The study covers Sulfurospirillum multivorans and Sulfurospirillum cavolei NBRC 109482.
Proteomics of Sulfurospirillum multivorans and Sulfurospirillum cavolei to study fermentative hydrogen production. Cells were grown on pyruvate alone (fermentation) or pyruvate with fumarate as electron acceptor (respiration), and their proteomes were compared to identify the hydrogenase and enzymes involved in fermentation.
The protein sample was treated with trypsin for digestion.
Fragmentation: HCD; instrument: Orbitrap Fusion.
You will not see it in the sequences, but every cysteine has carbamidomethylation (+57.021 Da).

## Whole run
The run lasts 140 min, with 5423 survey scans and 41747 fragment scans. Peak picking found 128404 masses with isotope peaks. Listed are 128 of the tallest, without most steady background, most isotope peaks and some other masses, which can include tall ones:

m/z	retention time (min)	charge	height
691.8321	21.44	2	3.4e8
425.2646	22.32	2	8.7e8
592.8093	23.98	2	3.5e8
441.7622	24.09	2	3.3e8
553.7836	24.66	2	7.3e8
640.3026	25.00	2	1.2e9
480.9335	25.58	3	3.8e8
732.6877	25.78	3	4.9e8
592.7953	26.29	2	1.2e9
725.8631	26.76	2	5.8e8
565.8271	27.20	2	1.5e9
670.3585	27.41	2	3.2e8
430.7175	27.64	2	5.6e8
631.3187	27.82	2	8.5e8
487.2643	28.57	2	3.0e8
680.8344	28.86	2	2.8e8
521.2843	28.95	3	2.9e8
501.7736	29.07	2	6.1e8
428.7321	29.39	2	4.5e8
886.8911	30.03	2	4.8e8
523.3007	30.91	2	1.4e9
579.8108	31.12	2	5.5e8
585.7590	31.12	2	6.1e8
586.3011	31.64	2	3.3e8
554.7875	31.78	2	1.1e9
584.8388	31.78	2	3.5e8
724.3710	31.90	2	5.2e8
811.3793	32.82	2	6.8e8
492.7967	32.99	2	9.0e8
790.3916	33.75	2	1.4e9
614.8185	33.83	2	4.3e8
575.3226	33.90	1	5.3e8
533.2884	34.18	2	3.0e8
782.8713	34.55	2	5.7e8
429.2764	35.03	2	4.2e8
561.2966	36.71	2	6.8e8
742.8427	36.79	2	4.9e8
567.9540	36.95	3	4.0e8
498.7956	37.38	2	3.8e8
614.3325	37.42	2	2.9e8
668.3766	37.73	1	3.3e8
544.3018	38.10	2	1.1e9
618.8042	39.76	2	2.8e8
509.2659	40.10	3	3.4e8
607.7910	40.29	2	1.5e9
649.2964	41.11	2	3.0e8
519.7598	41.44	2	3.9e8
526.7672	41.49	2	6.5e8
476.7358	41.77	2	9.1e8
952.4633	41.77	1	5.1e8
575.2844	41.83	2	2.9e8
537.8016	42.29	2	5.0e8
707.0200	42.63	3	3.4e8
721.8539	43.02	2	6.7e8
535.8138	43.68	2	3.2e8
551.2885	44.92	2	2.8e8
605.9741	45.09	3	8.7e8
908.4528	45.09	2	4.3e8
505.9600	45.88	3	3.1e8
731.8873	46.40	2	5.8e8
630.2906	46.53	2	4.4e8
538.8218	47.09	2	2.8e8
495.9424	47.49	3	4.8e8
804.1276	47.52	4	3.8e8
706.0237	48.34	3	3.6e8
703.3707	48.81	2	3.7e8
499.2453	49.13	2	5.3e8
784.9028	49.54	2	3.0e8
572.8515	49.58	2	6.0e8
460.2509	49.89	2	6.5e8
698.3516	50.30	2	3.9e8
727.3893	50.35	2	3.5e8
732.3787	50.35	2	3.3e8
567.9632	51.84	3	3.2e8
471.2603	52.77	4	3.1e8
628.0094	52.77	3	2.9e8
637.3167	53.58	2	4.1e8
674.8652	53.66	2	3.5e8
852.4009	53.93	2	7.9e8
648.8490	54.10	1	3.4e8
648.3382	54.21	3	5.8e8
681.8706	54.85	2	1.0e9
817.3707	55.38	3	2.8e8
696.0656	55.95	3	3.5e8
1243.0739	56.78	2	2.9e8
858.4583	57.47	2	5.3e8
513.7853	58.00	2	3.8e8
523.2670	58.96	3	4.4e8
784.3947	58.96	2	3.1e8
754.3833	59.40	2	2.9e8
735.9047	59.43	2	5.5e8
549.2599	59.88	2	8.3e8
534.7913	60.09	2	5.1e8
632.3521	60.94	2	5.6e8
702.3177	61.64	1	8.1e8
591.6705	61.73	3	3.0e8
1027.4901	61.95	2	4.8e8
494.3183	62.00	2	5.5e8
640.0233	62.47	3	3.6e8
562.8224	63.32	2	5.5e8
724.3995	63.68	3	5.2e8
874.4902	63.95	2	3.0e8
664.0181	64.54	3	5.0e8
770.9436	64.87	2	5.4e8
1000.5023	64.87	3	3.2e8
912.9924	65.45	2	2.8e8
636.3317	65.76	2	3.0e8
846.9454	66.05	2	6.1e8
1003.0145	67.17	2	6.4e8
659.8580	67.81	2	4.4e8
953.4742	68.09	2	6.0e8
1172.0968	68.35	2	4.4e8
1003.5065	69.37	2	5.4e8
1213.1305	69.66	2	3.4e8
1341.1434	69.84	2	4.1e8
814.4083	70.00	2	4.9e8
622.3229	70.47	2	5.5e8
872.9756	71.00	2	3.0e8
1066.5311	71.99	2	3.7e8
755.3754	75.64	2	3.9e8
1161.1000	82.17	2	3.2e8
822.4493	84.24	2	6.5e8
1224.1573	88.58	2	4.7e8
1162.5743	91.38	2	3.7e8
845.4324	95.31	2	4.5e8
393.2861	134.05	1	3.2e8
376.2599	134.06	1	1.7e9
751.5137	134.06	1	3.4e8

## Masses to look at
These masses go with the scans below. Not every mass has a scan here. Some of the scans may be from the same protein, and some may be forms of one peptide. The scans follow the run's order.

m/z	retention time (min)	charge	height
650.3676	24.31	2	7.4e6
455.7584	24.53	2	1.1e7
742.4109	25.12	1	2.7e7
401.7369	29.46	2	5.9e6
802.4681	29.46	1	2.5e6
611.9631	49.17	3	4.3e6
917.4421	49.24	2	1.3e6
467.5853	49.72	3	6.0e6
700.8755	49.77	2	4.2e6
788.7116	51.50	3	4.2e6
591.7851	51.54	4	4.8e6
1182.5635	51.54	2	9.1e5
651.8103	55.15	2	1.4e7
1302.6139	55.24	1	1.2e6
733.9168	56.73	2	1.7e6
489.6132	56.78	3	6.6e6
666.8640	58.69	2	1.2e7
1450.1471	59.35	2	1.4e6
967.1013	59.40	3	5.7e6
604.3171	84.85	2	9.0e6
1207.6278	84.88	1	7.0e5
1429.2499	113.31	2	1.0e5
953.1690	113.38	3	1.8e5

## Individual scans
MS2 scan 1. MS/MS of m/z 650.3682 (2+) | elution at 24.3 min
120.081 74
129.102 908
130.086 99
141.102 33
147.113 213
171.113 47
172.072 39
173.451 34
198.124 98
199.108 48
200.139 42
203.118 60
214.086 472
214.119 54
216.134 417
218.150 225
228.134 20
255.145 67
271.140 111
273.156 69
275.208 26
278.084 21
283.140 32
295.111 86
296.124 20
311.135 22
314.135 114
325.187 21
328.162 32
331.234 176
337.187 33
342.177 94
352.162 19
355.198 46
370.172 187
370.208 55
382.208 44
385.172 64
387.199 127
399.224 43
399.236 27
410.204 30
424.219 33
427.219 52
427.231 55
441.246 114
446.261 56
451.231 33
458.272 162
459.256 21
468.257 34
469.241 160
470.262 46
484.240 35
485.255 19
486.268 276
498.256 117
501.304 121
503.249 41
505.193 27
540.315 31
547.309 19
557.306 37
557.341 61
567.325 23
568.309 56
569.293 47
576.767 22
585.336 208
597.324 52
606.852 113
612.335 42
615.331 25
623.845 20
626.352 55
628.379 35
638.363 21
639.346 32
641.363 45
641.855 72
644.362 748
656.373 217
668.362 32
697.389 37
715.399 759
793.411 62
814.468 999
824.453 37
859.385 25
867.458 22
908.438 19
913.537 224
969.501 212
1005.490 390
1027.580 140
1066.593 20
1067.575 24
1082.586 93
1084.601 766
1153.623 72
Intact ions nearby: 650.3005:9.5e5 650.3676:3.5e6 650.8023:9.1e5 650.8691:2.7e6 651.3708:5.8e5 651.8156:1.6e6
Candidate sequences: {"SKGNVVAPTDIAK": "secure"}
Protein: Isoleucine--tRNA ligase (ileS, A0AA86E1M9)
Fragment annotation: y1-H2O (129.102); y1-NH3 (130.086); y1 (147.113); int(VA) (171.113); int(GN) (172.072); b2-H2O (198.124); b2-NH3 (199.108); y2-H2O (200.139); int(NV) (214.119); b2 (216.134); y2 (218.150); b3-H2O (255.145); int(GNV) (271.140); b3 (273.156); int(PTD-H2O) (296.124); int(PTD) (314.135); y3 (331.234); b4-NH3 (370.172); int(GNVV) (370.208); int(APTD) (385.172); b4 (387.199); y8-NH3++ (399.224); int(KGNV) (399.236); int(PTDI) (427.219); y4 (446.261); a5 (458.272); b5-H2O (468.257); b5-NH3 (469.241); b10++ (485.255); b5 (486.268); int(PTDIA) (498.256); y5 (547.309); a6 (557.341); b6-H2O (567.325); b6-NH3 (568.309); b6 (585.336); y12++ (606.852); y6-H2O (626.352); a7 (628.379); b7-H2O (638.363); b7-NH3 (639.346); p-H2O++ (641.363); p-NH3++ (641.855); y6 (644.362); b7 (656.373); y7-H2O (697.389); y7 (715.399); y8 (814.468); y9 (913.537); b10 (969.501); y10 (1027.580); y11-H2O (1066.593); y11-NH3 (1067.575); b11 (1082.586); y11 (1084.601); b12 (1153.623)
Looks chimeric with: FM[Oxidation]PDYEPEKK, 2+, precursor 650.30. Ions: y2 (275.208); b2 (295.111); y4 (501.304); y6 (793.411); y7 (908.438); y8 (1005.490)

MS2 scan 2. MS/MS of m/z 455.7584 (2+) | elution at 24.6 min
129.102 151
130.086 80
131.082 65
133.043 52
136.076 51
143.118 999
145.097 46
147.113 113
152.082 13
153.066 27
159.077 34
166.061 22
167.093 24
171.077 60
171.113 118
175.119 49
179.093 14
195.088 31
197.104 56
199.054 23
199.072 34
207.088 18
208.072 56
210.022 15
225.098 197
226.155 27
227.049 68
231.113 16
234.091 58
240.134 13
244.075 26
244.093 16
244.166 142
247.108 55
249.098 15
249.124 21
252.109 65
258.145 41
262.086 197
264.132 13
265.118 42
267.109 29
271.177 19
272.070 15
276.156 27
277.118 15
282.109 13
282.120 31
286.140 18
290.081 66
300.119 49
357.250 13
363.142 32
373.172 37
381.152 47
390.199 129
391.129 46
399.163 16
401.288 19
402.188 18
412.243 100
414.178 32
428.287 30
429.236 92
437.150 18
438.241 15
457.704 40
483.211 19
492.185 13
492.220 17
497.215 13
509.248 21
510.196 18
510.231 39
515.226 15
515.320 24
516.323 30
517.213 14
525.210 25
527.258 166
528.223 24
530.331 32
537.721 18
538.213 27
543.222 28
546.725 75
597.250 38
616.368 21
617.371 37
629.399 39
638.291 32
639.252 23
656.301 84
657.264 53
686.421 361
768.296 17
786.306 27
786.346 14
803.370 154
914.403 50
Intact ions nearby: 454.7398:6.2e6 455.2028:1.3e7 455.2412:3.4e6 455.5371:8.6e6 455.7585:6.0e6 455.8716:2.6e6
Candidate sequences: {"SHGVEILR": "secure"}
Protein: Isoleucine--tRNA ligase (ileS, A0AA86E1M9)
Fragment annotation: y1 (175.119); a2 (197.104); b2-H2O (207.088); b2 (225.098); y2-NH3 (271.177); b3 (282.120); y3 (401.288); y7++ (412.243); b5-H2O (492.220); b5 (510.231); y4 (530.331); y5 (629.399); y6 (686.421)

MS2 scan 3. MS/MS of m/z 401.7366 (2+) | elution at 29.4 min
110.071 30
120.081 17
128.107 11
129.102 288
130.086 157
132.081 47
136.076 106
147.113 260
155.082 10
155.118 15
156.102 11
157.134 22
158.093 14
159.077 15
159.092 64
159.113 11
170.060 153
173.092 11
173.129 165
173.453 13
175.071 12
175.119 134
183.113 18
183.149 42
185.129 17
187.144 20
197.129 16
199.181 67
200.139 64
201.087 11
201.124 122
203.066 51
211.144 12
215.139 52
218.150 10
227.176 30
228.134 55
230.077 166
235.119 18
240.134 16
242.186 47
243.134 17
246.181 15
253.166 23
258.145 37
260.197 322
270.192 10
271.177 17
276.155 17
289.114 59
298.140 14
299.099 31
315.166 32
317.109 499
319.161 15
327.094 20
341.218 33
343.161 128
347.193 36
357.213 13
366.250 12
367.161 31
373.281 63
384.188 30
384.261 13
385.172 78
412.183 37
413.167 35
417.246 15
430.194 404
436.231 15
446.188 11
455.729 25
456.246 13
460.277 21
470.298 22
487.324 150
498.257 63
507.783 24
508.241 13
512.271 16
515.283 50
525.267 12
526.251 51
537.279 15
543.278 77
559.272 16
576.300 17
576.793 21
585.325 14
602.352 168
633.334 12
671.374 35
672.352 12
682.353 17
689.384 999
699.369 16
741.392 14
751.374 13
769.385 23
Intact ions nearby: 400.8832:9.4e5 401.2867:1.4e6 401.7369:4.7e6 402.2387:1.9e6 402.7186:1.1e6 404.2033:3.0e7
Candidate sequences: {"ISDNILK": "secure"}
Protein: Isoleucine--tRNA ligase (ileS, A0AA86E1M9)
Fragment annotation: y1-H2O (129.102); y1-NH3 (130.086); y1 (147.113); a2 (173.129); int(SD-CO) (175.071); b2-H2O (183.113); int(IL-CO) (199.181); int(NI-CO) (200.139); b2 (201.124); int(SD) (203.066); int(IL) (227.176); int(NI) (228.134); int(DN) (230.077); y2-H2O (242.186); y2 (260.197); b3-H2O (298.140); int(SDN-H2O) (299.099); int(SDN) (317.109); int(NIL) (341.218); int(DNI) (343.161); y3 (373.281); b4-H2O (412.183); b4-NH3 (413.167); b4 (430.194); int(DNIL) (456.246); y4-NH3 (470.298); y4 (487.324); a5 (515.283); b5-H2O (525.267); b5-NH3 (526.251); b5 (543.278); y5-NH3 (585.325); y5 (602.352); y6-H2O (671.374); y6-NH3 (672.352); y6 (689.384)

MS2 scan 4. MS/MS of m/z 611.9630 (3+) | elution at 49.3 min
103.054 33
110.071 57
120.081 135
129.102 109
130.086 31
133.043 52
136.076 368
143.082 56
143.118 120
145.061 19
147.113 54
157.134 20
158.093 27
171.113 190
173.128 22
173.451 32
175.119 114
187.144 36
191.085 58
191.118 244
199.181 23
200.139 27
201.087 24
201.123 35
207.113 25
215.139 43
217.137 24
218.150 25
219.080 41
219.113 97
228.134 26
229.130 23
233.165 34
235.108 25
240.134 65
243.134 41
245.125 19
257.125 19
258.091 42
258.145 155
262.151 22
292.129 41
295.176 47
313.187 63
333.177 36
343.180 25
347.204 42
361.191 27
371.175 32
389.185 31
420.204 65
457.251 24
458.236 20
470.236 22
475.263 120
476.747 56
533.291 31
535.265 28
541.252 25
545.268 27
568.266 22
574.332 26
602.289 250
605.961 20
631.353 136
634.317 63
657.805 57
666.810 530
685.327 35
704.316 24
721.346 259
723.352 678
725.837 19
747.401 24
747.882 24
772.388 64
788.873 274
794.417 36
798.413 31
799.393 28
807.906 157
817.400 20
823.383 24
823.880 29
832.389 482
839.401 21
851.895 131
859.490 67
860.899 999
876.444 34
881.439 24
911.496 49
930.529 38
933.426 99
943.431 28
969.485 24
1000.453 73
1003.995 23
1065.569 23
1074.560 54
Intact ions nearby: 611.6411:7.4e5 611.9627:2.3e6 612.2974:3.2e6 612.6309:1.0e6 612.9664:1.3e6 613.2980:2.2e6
Candidate sequences: {"LGSMIENRPDWCISR": "secure"}
Protein: Isoleucine--tRNA ligase (ileS, A0AA86E1M9)
Fragment annotation: imm C(cam) (133.043); a2 (143.118); int(GS) (145.061); y1-NH3 (158.093); b2 (171.113); int(IS-CO) (173.128); y1 (175.119); int(SM-CO) (191.085); int(IS) (201.123); int(IE-CO) (215.139); int(SM) (219.080); b3-H2O (240.134); int(IE) (243.134); y2-NH3 (245.125); b3 (258.145); y2 (262.151); a4 (361.191); b4-H2O (371.175); b4 (389.185); y4 (535.265); y8++ (545.268); y9++ (602.289); p-H2O+++ (605.961); y10-H2O++ (657.805); y10++ (666.810); y5-NH3 (704.316); y5 (721.346); y11++ (723.352); y12++ (788.873); y13-H2O++ (823.383); y13-NH3++ (823.880); y13++ (832.389); y14-H2O++ (851.895); y14++ (860.899); y7 (933.426)
Looks chimeric with: STRIEHDLIGDKEISNECYYGVQTAR, 5+, precursor 611.70. Ions: y3 (347.204); y4 (475.263); y5 (574.332); y6 (631.353); y7 (794.417); b7 (839.401); b9 (1065.569)

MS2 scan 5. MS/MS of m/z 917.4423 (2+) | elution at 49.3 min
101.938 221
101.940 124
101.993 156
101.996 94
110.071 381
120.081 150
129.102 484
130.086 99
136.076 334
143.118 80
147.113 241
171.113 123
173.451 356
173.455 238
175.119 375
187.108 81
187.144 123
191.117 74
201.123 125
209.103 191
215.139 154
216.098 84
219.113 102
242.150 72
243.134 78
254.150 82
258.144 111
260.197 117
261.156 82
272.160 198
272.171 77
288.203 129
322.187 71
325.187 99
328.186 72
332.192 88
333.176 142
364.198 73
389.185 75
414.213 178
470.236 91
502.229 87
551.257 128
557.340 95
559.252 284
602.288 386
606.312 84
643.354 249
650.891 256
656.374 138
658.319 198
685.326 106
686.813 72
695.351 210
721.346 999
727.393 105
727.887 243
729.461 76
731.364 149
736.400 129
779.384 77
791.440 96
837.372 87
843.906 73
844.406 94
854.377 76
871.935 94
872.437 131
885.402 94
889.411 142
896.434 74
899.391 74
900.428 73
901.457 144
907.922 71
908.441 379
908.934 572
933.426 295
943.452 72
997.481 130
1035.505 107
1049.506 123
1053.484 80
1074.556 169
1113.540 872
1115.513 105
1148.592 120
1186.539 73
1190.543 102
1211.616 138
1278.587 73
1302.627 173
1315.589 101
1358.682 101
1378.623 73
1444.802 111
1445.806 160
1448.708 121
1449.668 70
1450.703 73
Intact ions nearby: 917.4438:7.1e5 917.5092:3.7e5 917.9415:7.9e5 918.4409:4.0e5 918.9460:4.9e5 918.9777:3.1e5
The same neutral mass as scan 4, in a different charge state and at about the same time. Shared peaks include that scan's b2, b3, b4, y1, y5, y7 and y9++.
Candidate sequences: {"LGSMIENRPDWCISR": "secure"}
Protein: Isoleucine--tRNA ligase (ileS, A0AA86E1M9)
Fragment annotation: a2 (143.118); b2 (171.113); y1 (175.119); b3 (258.144); b4 (389.185); y9++ (602.288); y5 (721.346); b8 (901.457); p-H2O++ (908.441); p-NH3++ (908.934); y7 (933.426); b10 (1113.540); y9-NH3 (1186.539); y10-NH3 (1315.589)

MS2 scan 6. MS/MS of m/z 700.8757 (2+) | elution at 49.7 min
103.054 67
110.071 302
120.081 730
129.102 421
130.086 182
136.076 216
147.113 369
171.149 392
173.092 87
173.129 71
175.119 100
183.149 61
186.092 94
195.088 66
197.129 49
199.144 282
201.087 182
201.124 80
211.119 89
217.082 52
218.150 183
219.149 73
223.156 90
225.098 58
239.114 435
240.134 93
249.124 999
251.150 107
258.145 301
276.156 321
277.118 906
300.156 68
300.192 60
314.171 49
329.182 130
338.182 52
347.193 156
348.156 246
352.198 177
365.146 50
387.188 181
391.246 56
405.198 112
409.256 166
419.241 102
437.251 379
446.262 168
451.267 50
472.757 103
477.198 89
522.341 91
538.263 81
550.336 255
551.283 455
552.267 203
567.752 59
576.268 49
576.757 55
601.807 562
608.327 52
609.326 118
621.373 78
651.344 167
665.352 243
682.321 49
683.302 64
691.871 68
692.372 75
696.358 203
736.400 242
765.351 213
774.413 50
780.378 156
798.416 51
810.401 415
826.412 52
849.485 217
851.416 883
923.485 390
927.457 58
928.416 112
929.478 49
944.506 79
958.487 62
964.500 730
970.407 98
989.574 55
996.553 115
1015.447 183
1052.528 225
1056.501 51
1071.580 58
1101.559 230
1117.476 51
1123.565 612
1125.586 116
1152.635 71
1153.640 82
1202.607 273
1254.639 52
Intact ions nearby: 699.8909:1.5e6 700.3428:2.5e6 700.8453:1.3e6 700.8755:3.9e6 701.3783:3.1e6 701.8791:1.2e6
Candidate sequences: {"VVTHIADIFEEK": "secure"}
Protein: Isoleucine--tRNA ligase (ileS, A0AA86E1M9)
Fragment annotation: imm H (110.071); imm F (120.081); y1-H2O (129.102); y1-NH3 (130.086); y1 (147.113); a2 (171.149); int(VT-CO) (173.129); b2 (199.144); int(VT) (201.124); int(TH-CO) (211.119); int(HI-CO) (223.156); int(TH) (239.114); int(HI) (251.150); y2-H2O (258.145); y2 (276.156); int(IAD) (300.156); b3 (300.192); int(VTH) (338.182); int(THI) (352.198); y3-H2O (387.188); y3 (405.198); a4 (409.256); b4-H2O (419.241); b4 (437.251); int(VTHI) (451.267); a5 (522.341); b5 (550.336); y9++ (551.283); y4 (552.267); y10++ (601.807); b6 (621.373); y11++ (651.344); y5 (665.352); p-H2O++ (691.871); p-H2O++ M+1 (692.372); b7 (736.400); y6 (780.378); b8 (849.485); y7 (851.416); y8 (964.500); b9 (996.553); y9 (1101.559); b10 (1125.586); y10 (1202.607); b11 (1254.639)
Looks chimeric with: FEAELNSYVEAK, 2+, precursor 700.34. Ions: y2 (218.150); b2 (277.118); y3 (347.193); b3 (348.156); y4 (446.262); b4 (477.198); y5 (609.326); y6 (696.358); y7 (810.401); y8 (923.485); y9 (1052.528); y10 (1123.565)

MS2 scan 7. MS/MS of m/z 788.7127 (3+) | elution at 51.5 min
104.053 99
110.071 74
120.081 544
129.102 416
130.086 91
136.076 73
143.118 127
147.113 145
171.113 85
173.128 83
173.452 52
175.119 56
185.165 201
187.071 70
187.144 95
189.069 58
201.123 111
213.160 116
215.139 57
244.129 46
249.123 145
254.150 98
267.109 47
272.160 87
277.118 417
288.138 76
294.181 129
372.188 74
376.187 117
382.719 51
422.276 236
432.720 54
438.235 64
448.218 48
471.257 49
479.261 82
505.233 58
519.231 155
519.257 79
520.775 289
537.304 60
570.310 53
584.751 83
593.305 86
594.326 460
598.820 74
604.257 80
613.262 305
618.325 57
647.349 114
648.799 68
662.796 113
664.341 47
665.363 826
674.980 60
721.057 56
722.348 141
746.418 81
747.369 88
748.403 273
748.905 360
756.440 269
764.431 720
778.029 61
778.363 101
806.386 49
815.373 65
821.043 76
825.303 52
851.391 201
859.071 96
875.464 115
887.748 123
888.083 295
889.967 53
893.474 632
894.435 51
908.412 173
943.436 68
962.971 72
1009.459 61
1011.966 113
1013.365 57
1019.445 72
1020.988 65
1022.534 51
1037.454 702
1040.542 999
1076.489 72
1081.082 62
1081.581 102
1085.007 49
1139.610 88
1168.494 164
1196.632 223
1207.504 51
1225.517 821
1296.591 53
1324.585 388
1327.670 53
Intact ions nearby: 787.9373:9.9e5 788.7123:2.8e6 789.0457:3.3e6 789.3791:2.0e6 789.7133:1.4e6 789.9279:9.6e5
Candidate sequences: {"VIEHNEEGEMGVFEVAGDKFK": "secure"}
Protein: Isoleucine--tRNA ligase (ileS, A0AA86E1M9)
Fragment annotation: imm M (104.053); imm H (110.071); imm F (120.081); y1-H2O (129.102); y1-NH3 (130.086); int(VA-CO) (143.118); y1 (147.113); int(VA) (171.113); a2 (185.165); int(EG) (187.071); int(MG) (189.069); b2 (213.160); int(DK) (244.129); int(FE-CO) (249.123); int(EH) (267.109); int(FE) (277.118); int(MGV) (288.138); y2 (294.181); int(AGDK) (372.188); int(VFE) (376.187); y7++ (382.719); y3 (422.276); y8-H2O++ (438.235); int(GDKF) (448.218); b4 (479.261); b9++ (519.231); y9++ (520.775); y4 (537.304); y10++ (570.310); b10++ (584.751); b5 (593.305); y5 (594.326); y11++ (598.820); b11-H2O++ (604.257); b11++ (613.262); y6-H2O (647.349); b12++ (662.796); y12++ (664.341); y6 (665.363); y18+++ (674.980); b6 (722.348); y7-H2O (746.418); y7 (764.431); b7 (851.391); y8-H2O (875.464); y8 (893.474); b8 (908.412); y17++ (943.436); a9 (1009.459); y18++ (1011.966); b9-H2O (1019.445); y9-H2O (1022.534); b9 (1037.454); y9 (1040.542); y19++ (1076.489); y10 (1139.610); b10 (1168.494); y11 (1196.632); b11-H2O (1207.504); b11 (1225.517); a12 (1296.591); b12 (1324.585); y12 (1327.670)

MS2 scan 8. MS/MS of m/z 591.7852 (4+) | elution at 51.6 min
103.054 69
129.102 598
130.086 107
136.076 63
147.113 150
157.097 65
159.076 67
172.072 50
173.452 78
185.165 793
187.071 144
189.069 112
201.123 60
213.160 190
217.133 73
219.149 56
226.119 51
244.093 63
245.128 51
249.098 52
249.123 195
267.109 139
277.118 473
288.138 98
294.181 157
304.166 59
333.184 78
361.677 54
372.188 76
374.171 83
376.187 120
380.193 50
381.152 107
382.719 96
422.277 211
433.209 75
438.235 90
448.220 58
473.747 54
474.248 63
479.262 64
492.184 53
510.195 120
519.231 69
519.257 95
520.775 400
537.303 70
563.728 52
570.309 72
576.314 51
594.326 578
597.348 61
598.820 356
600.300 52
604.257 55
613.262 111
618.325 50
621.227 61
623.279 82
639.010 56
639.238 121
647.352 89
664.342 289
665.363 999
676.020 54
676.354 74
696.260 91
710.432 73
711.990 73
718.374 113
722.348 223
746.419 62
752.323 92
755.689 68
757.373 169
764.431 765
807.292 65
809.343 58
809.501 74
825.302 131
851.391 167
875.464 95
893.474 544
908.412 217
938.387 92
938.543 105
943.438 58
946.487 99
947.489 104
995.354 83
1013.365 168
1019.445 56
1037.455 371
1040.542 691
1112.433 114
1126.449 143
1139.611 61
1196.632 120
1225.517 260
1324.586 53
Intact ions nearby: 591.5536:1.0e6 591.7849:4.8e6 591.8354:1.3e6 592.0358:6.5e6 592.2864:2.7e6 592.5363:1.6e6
Same neutral mass as scan 7, in a different charge state and at about the same time. Recurring here: scan 7's y9, y9++, y10, y10++, y11, y11++, y12++ and y17++.
Candidate sequences: {"VIEHNEEGEMGVFEVAGDKFK": "secure"}
Protein: Isoleucine--tRNA ligase (ileS, A0AA86E1M9)
Fragment annotation: y1-H2O (129.102); y1-NH3 (130.086); y1 (147.113); int(GV) (157.097); int(EG-CO) (159.076); a2 (185.165); int(EG) (187.071); int(MG) (189.069); b2 (213.160); int(NE) (244.093); int(EH-H2O) (249.098); int(FE-CO) (249.123); int(EH) (267.109); int(FE) (277.118); int(MGV) (288.138); y2 (294.181); int(GVF) (304.166); y6++ (333.184); b6++ (361.677); int(AGDK) (372.188); int(VFE) (376.187); int(IEH) (380.193); int(EHN) (381.152); y7++ (382.719); y3 (422.277); int(GVFE) (433.209); y8-H2O++ (438.235); int(GDKF) (448.220); b4 (479.262); int(EHNE) (510.195); b9++ (519.231); y9++ (520.775); y4 (537.303); y10++ (570.309); y5-H2O (576.314); y5 (594.326); y11++ (598.820); b11-H2O++ (604.257); b11++ (613.262); y6-H2O (647.352); y12++ (664.342); y6 (665.363); b6 (722.348); y7-H2O (746.419); y20+++ (755.689); y14++ (757.373); y7 (764.431); b7 (851.391); y8-H2O (875.464); y8 (893.474); b8 (908.412); y17++ (943.438); b9-H2O (1019.445); b9 (1037.455); y9 (1040.542); y10 (1139.611); y11 (1196.632); b11 (1225.517); b12 (1324.586)

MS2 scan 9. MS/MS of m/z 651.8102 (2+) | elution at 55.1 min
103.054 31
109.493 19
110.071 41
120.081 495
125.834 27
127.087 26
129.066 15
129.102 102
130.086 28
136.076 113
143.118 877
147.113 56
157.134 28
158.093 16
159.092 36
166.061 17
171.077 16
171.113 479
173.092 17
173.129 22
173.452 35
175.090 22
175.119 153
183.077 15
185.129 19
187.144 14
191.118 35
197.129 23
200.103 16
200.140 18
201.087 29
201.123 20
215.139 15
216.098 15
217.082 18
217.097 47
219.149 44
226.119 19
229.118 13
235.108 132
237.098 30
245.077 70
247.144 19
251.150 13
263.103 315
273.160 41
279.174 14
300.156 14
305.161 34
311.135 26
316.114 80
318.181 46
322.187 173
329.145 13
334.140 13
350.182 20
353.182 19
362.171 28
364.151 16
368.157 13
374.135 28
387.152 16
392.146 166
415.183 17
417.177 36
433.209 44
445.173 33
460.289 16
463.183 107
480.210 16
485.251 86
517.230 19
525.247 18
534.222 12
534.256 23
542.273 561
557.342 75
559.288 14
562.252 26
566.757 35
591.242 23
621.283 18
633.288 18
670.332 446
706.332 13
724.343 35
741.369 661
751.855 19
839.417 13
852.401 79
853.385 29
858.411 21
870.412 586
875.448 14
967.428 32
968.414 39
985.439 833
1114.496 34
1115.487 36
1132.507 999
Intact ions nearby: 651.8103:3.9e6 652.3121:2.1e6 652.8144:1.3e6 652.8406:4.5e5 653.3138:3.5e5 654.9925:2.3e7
Candidate sequences: {"AVFDEAQGYFR": "secure"}
Protein: Isoleucine--tRNA ligase (ileS, A0AA86E1M9)
Fragment annotation: imm F (120.081); imm Y (136.076); a2 (143.118); y1-NH3 (158.093); b2 (171.113); int(EA-CO) (173.092); y1 (175.119); int(EA-H2O) (183.077); int(AQ) (200.103); int(EA) (201.087); int(DE-CO) (217.082); int(VF-CO) (219.149); int(FD-CO) (235.108); int(DE) (245.077); int(VF) (247.144); int(FD) (263.103); y2-NH3 (305.161); int(EAQ-H2O) (311.135); int(DEA) (316.114); b3 (318.181); y2 (322.187); int(EAQ) (329.145); int(VFD) (362.171); int(FDE-H2O) (374.135); int(FDE) (392.146); b4 (433.209); int(FDEA) (463.183); y3 (485.251); y4-NH3 (525.247); a5 (534.256); y4 (542.273); b5 (562.252); y9++ (566.757); b6 (633.288); y5 (670.332); y6-NH3 (724.343); y6 (741.369); y7-H2O (852.401); y7-NH3 (853.385); y7 (870.412); y8-H2O (967.428); y8-NH3 (968.414); y8 (985.439); y9-H2O (1114.496); y9-NH3 (1115.487); y9 (1132.507)

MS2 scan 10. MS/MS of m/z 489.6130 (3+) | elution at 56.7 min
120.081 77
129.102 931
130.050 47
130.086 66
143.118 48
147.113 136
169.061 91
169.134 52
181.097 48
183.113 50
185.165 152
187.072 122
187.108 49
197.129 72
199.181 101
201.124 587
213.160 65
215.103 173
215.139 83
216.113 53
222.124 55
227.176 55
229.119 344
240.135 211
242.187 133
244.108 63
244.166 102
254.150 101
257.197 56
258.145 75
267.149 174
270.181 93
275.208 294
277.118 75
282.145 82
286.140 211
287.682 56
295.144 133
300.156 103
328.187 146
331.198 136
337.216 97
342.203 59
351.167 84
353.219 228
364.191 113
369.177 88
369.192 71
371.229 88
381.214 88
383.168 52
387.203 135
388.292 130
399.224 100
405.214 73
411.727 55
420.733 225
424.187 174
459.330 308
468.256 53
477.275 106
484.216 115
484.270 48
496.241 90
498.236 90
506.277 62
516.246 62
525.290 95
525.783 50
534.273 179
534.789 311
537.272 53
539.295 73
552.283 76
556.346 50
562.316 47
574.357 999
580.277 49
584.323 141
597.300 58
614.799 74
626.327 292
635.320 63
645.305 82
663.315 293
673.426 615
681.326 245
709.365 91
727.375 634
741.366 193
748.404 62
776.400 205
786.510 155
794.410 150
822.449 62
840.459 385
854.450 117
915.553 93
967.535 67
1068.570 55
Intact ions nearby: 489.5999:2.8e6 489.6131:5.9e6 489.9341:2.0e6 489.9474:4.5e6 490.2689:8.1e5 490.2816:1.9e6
Candidate sequences: {"EKFFEIVDALKK": "secure"}
Protein: Isoleucine--tRNA ligase (ileS, A0AA86E1M9)
Fragment annotation: imm F (120.081); y1-H2O (129.102); y1-NH3 (130.086); y1 (147.113); b2-H2O (240.135); y2-H2O (257.197); b2 (258.145); y2 (275.208); int(VDA) (286.140); y5++ (287.682); int(IVD) (328.187); y6++ (337.216); int(EIV) (342.203); b3-H2O (387.203); y3 (388.292); b3 (405.214); int(FFE) (424.187); y4 (459.330); b8-NH3++ (496.241); b4-H2O (534.273); int(FFEI) (537.272); b4 (552.283); y5-H2O (556.346); y5 (574.357); b5-H2O (663.315); y6 (673.426); b5 (681.326); b6-H2O (776.400); y7 (786.510); b6 (794.410); y8 (915.553)
Looks chimeric with: EGLVDILTSAHSPK, 3+, precursor 489.60. Ions: b2 (187.072); y2 (244.166); b3 (300.156); y3 (331.198); b4 (399.224); y4 (468.256); y5 (539.295); y6 (626.327); y7 (727.375); y8 (840.459); y10 (1068.570)

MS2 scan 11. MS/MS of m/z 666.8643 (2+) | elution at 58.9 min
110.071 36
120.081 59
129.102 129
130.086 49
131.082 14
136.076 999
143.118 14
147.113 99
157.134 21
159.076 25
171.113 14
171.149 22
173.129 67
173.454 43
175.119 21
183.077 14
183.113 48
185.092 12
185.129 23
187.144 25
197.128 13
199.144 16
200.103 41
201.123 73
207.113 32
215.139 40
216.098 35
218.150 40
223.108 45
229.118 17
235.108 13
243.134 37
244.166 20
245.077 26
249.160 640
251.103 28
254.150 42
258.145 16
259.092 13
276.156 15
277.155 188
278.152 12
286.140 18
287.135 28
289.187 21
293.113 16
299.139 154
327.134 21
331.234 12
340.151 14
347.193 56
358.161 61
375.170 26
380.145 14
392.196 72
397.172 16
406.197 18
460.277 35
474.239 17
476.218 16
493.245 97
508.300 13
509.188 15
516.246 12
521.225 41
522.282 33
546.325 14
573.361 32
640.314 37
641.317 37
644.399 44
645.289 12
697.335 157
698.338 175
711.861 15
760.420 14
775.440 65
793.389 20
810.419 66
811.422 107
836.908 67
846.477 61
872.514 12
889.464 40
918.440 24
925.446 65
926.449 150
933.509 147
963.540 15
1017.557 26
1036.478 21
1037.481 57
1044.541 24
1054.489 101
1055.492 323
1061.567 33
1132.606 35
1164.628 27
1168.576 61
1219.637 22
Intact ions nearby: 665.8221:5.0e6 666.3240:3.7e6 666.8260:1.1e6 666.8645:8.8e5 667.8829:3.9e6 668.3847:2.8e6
Candidate sequences: {"LSAQSAMALIAEK": "secure"}
Protein: Isoleucine--tRNA ligase (ileS, A0AA86E1M9)
Fragment annotation: y1-H2O (129.102); y1-NH3 (130.086); y1 (147.113); a2 (173.129); b2-H2O (183.113); b2 (201.123); a3 (244.166); b3-H2O (254.150); y2-H2O (258.145); y2 (276.156); y3 (347.193); y4 (460.277); y10-H2O++ (522.282); y5 (573.361); y6 (644.399); y7 (775.440); y8 (846.477); y9 (933.509); y10-NH3 (1044.541); y10 (1061.567); y11 (1132.606); y12 (1219.637)

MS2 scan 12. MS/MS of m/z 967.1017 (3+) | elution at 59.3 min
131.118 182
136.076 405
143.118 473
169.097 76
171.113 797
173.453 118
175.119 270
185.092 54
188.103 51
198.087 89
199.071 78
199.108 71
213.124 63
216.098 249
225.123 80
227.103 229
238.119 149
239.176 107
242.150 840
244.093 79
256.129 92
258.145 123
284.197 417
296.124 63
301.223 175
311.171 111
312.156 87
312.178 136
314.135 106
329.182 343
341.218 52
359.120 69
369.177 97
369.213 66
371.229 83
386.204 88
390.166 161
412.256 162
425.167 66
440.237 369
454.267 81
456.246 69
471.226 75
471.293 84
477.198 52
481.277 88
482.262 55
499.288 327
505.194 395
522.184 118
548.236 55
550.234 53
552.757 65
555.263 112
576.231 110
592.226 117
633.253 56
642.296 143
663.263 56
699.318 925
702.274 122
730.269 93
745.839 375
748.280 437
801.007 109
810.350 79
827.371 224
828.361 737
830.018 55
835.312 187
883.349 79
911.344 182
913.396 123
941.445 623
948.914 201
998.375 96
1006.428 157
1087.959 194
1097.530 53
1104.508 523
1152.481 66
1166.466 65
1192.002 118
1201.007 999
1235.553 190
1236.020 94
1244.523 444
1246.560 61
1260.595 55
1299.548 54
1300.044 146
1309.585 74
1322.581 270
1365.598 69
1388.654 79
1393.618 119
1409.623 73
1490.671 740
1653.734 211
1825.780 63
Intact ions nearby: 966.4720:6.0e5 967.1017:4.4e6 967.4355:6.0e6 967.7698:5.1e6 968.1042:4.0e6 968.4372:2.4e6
Candidate sequences: {"AVLQSPEYDAGDYPASMYLEGSDQHR": "secure"}
Protein: Isoleucine--tRNA ligase (ileS, A0AA86E1M9)
Fragment annotation: imm Y (136.076); a2 (143.118); int(PA) (169.097); b2 (171.113); y1 (175.119); int(SP) (185.092); int(QS-CO) (188.103); int(QS-H2O) (198.087); int(PE-CO) (199.108); int(QS) (216.098); int(PE) (227.103); int(PAS-H2O) (238.119); int(LQ) (242.150); int(DQ) (244.093); int(PAS) (256.129); b3 (284.197); int(SPE-H2O) (296.124); int(LQS-H2O) (311.171); y2 (312.178); int(SPE) (314.135); int(LQS) (329.182); int(VLQ) (341.218); int(DAGD) (359.120); int(PEY) (390.166); b4 (412.256); y3 (440.237); y8++ (471.226); a5 (471.293); int(SPEY) (477.198); b5-H2O (481.277); b5-NH3 (482.262); b5 (499.288); int(PEYD) (505.194); int(PASMY) (550.234); y9++ (552.757); y4 (555.263); int(PEYDA) (576.231); int(PEYDAG) (633.253); y5 (642.296); y6 (699.318); y13++ (745.839); y7-H2O (810.350); y14++ (827.371); y7 (828.361); y16++ (913.396); y8 (941.445); y17++ (948.914); y18++ (1006.428); y19++ (1087.959); y9 (1104.508); y20++ (1152.481); y21-H2O++ (1192.002); y21++ (1201.007); y10 (1235.553); y22-NH3++ (1236.020); y22++ (1244.523); b12 (1246.560); y23-H2O++ (1299.548); y23-NH3++ (1300.044); y11 (1322.581); y12 (1393.618); b13 (1409.623); y13 (1490.671); y14 (1653.734); y16 (1825.780)

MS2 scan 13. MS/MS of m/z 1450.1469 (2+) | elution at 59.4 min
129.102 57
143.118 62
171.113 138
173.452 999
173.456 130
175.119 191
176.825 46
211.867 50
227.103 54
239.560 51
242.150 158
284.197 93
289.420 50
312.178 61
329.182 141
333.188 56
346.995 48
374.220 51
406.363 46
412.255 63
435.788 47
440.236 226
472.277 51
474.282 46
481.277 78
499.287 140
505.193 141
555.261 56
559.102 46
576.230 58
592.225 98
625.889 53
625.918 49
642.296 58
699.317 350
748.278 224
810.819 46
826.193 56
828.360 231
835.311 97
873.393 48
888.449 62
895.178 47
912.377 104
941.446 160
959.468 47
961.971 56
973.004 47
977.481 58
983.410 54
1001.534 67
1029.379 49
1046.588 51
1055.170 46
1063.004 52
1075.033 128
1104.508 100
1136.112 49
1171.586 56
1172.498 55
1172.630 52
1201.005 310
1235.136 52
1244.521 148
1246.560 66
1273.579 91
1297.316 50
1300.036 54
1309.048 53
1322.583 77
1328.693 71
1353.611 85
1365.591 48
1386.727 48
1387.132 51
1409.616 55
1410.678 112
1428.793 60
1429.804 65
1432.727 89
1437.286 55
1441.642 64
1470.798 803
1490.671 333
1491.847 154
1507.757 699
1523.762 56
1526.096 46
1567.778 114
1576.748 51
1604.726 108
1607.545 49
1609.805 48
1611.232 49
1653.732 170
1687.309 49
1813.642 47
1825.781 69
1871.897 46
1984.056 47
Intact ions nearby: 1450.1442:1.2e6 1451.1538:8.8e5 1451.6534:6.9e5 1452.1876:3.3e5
Same neutral mass as scan 12, in a different charge state and at about the same time. The peaks in common include that scan's y8, y9, y11, y13, y14, y16, y21++ and y22++.
Candidate sequences: {"AVLQSPEYDAGDYPASMYLEGSDQHR": "secure"}
Protein: Isoleucine--tRNA ligase (ileS, A0AA86E1M9)
Fragment annotation: a2 (143.118); b2 (171.113); y1 (175.119); b3 (284.197); y2 (312.178); int(LQS) (329.182); b4 (412.255); y3 (440.236); b5-H2O (481.277); b5 (499.287); int(PEYD) (505.193); y4 (555.261); int(PEYDA) (576.230); y5 (642.296); y6 (699.317); y7 (828.360); b8 (888.449); y8 (941.446); y9 (1104.508); y21++ (1201.005); y22++ (1244.521); b12 (1246.560); y23-NH3++ (1300.036); y11 (1322.583); b13 (1409.616); p-NH3++ (1441.642); y13 (1490.671); y14 (1653.732); y16 (1825.781)

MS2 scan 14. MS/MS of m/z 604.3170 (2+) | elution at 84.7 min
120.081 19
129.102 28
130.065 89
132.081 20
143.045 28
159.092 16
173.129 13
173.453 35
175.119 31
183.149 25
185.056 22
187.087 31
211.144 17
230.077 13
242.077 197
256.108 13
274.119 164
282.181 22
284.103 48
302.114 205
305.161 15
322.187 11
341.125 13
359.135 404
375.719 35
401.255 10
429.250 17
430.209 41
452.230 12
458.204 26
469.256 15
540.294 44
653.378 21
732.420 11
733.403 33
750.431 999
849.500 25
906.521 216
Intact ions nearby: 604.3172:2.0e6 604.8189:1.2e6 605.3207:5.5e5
Candidate sequences: {"DWGVPIAFFR": "secure"}
Protein: Isoleucine--tRNA ligase (ileS, A0AA86E1M9)
Fragment annotation: imm F (120.081); imm W (159.092); y1 (175.119); int(PI-CO) (183.149); int(PI) (211.144); a2 (274.119); int(PIA) (282.181); b2-H2O (284.103); b2 (302.114); y2-NH3 (305.161); y2 (322.187); b3-H2O (341.125); b3 (359.135); y6++ (375.719); int(PIAF) (429.250); a4 (430.209); y3-NH3 (452.230); b4 (458.204); y3 (469.256); y4 (540.294); y5 (653.378); y6-NH3 (733.403); y6 (750.431); y7 (849.500); y8 (906.521)

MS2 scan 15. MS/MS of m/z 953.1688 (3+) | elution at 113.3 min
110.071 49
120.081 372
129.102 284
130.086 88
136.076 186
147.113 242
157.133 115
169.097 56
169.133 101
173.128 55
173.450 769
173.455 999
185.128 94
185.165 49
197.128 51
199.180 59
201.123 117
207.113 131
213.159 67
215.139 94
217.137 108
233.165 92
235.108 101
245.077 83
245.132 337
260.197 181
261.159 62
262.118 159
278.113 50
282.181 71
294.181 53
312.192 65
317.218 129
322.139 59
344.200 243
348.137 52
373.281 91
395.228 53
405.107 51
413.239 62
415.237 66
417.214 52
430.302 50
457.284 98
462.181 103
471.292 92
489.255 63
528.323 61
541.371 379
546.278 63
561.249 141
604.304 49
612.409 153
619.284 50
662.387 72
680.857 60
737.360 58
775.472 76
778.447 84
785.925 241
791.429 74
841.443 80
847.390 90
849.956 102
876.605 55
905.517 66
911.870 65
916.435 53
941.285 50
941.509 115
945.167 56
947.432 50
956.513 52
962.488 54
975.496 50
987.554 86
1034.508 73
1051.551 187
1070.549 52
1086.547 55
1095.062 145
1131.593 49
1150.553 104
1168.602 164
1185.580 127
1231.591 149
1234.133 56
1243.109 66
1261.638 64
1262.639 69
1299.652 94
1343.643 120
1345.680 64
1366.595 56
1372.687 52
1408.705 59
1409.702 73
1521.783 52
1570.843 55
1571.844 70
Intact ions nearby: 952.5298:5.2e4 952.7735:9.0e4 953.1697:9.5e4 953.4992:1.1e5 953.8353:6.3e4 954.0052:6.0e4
Candidate sequences: {"LMVLMAPTLTYTIDEIM[Oxidation]EYAPAILK as its M+1 isotope": "secure"}
Protein: Isoleucine--tRNA ligase (ileS, A0AA86E1M9)
Fragment annotation: y1-H2O (129.102); y1-NH3 (130.086); imm Y (136.076); y1 (147.113); a2 (217.137); b2 (245.132); y2 (260.197); int(PAI) (282.181); int(PTL-H2O) (294.181); int(PTL) (312.192); b3 (344.200); y3 (373.281); int(PTLT) (413.239); int(VLMA) (415.237); b4 (457.284); y5 (541.371); y6 (612.409); y7 (775.472); y9-CH4SO (987.554); y9 (1051.551); y12 (1408.705); y12 M+1 (1409.702); y13 (1521.783)

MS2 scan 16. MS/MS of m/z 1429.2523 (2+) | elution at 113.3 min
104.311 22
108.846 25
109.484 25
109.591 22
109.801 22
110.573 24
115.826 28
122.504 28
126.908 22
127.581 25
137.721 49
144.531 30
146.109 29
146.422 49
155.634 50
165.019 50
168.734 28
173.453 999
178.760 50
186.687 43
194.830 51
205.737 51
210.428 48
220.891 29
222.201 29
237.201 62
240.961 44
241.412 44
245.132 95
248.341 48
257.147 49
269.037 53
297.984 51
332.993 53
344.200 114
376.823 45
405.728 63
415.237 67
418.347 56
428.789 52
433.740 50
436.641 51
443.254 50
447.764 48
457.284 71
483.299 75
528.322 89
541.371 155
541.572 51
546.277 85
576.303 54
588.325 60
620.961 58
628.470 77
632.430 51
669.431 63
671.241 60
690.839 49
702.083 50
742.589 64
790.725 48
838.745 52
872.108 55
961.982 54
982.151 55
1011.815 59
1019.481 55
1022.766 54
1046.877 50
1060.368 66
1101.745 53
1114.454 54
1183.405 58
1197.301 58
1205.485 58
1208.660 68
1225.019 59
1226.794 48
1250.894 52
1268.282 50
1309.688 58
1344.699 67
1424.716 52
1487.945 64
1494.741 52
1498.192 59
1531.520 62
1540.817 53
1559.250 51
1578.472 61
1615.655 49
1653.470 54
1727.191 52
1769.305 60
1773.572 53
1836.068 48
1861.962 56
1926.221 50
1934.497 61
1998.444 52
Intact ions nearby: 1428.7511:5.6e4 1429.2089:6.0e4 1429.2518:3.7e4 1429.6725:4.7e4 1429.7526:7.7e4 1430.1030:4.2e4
Candidate sequences: {"LMVLMAPTLTYTIDEIM[Oxidation]EYAPAILK as its M+1 isotope": "uncertain"}
Protein: Isoleucine--tRNA ligase (ileS, A0AA86E1M9), if the peptide is right
Fragment annotation: b2 (245.132); b3 (344.200); b4 (457.284); y5 (541.371); b5 (588.325); y12-CH4SO (1344.699)

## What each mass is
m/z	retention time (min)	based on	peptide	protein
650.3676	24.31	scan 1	SKGNVVAPTDIAK	ileS
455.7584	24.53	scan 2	SHGVEILR	ileS
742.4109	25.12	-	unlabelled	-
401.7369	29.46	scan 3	ISDNILK	ileS
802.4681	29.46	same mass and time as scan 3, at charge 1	ISDNILK	ileS
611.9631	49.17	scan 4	LGSMIENRPDWCISR	ileS
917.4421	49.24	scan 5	LGSMIENRPDWCISR	ileS
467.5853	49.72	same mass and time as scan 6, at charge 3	VVTHIADIFEEK	ileS
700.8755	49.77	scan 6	VVTHIADIFEEK	ileS
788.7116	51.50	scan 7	VIEHNEEGEMGVFEVAGDKFK	ileS
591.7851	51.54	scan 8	VIEHNEEGEMGVFEVAGDKFK	ileS
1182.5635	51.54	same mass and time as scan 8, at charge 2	VIEHNEEGEMGVFEVAGDKFK	ileS
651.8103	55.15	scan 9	AVFDEAQGYFR	ileS
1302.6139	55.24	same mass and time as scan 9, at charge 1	AVFDEAQGYFR	ileS
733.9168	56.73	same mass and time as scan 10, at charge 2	EKFFEIVDALKK	ileS
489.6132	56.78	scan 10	EKFFEIVDALKK	ileS
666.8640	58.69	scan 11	LSAQSAMALIAEK	ileS
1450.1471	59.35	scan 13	AVLQSPEYDAGDYPASMYLEGSDQHR	ileS
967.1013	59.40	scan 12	AVLQSPEYDAGDYPASMYLEGSDQHR	ileS
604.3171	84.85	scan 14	DWGVPIAFFR	ileS
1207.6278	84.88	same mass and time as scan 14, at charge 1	DWGVPIAFFR	ileS
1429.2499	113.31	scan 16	LMVLMAPTLTYTIDEIM[Oxidation]EYAPAILK as its M+1 isotope (only a guess)	ileS, if the peptide is right
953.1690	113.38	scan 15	LMVLMAPTLTYTIDEIM[Oxidation]EYAPAILK as its M+1 isotope	ileS

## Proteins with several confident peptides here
- Scans 1, 2, 3, 4, 5, 6, 7, 8, 9, 10, 11, 12, 13, 14 and 15: 12 peptides of Isoleucine--tRNA ligase (ileS, A0AA86E1M9). These scans cover residues 457-471, 474-483, 496-507, 551-576, 615-635, 649-655, 700-710, 752-789, 820-831 and 867-887 of its 920 residues. Scan 16 may belong here too.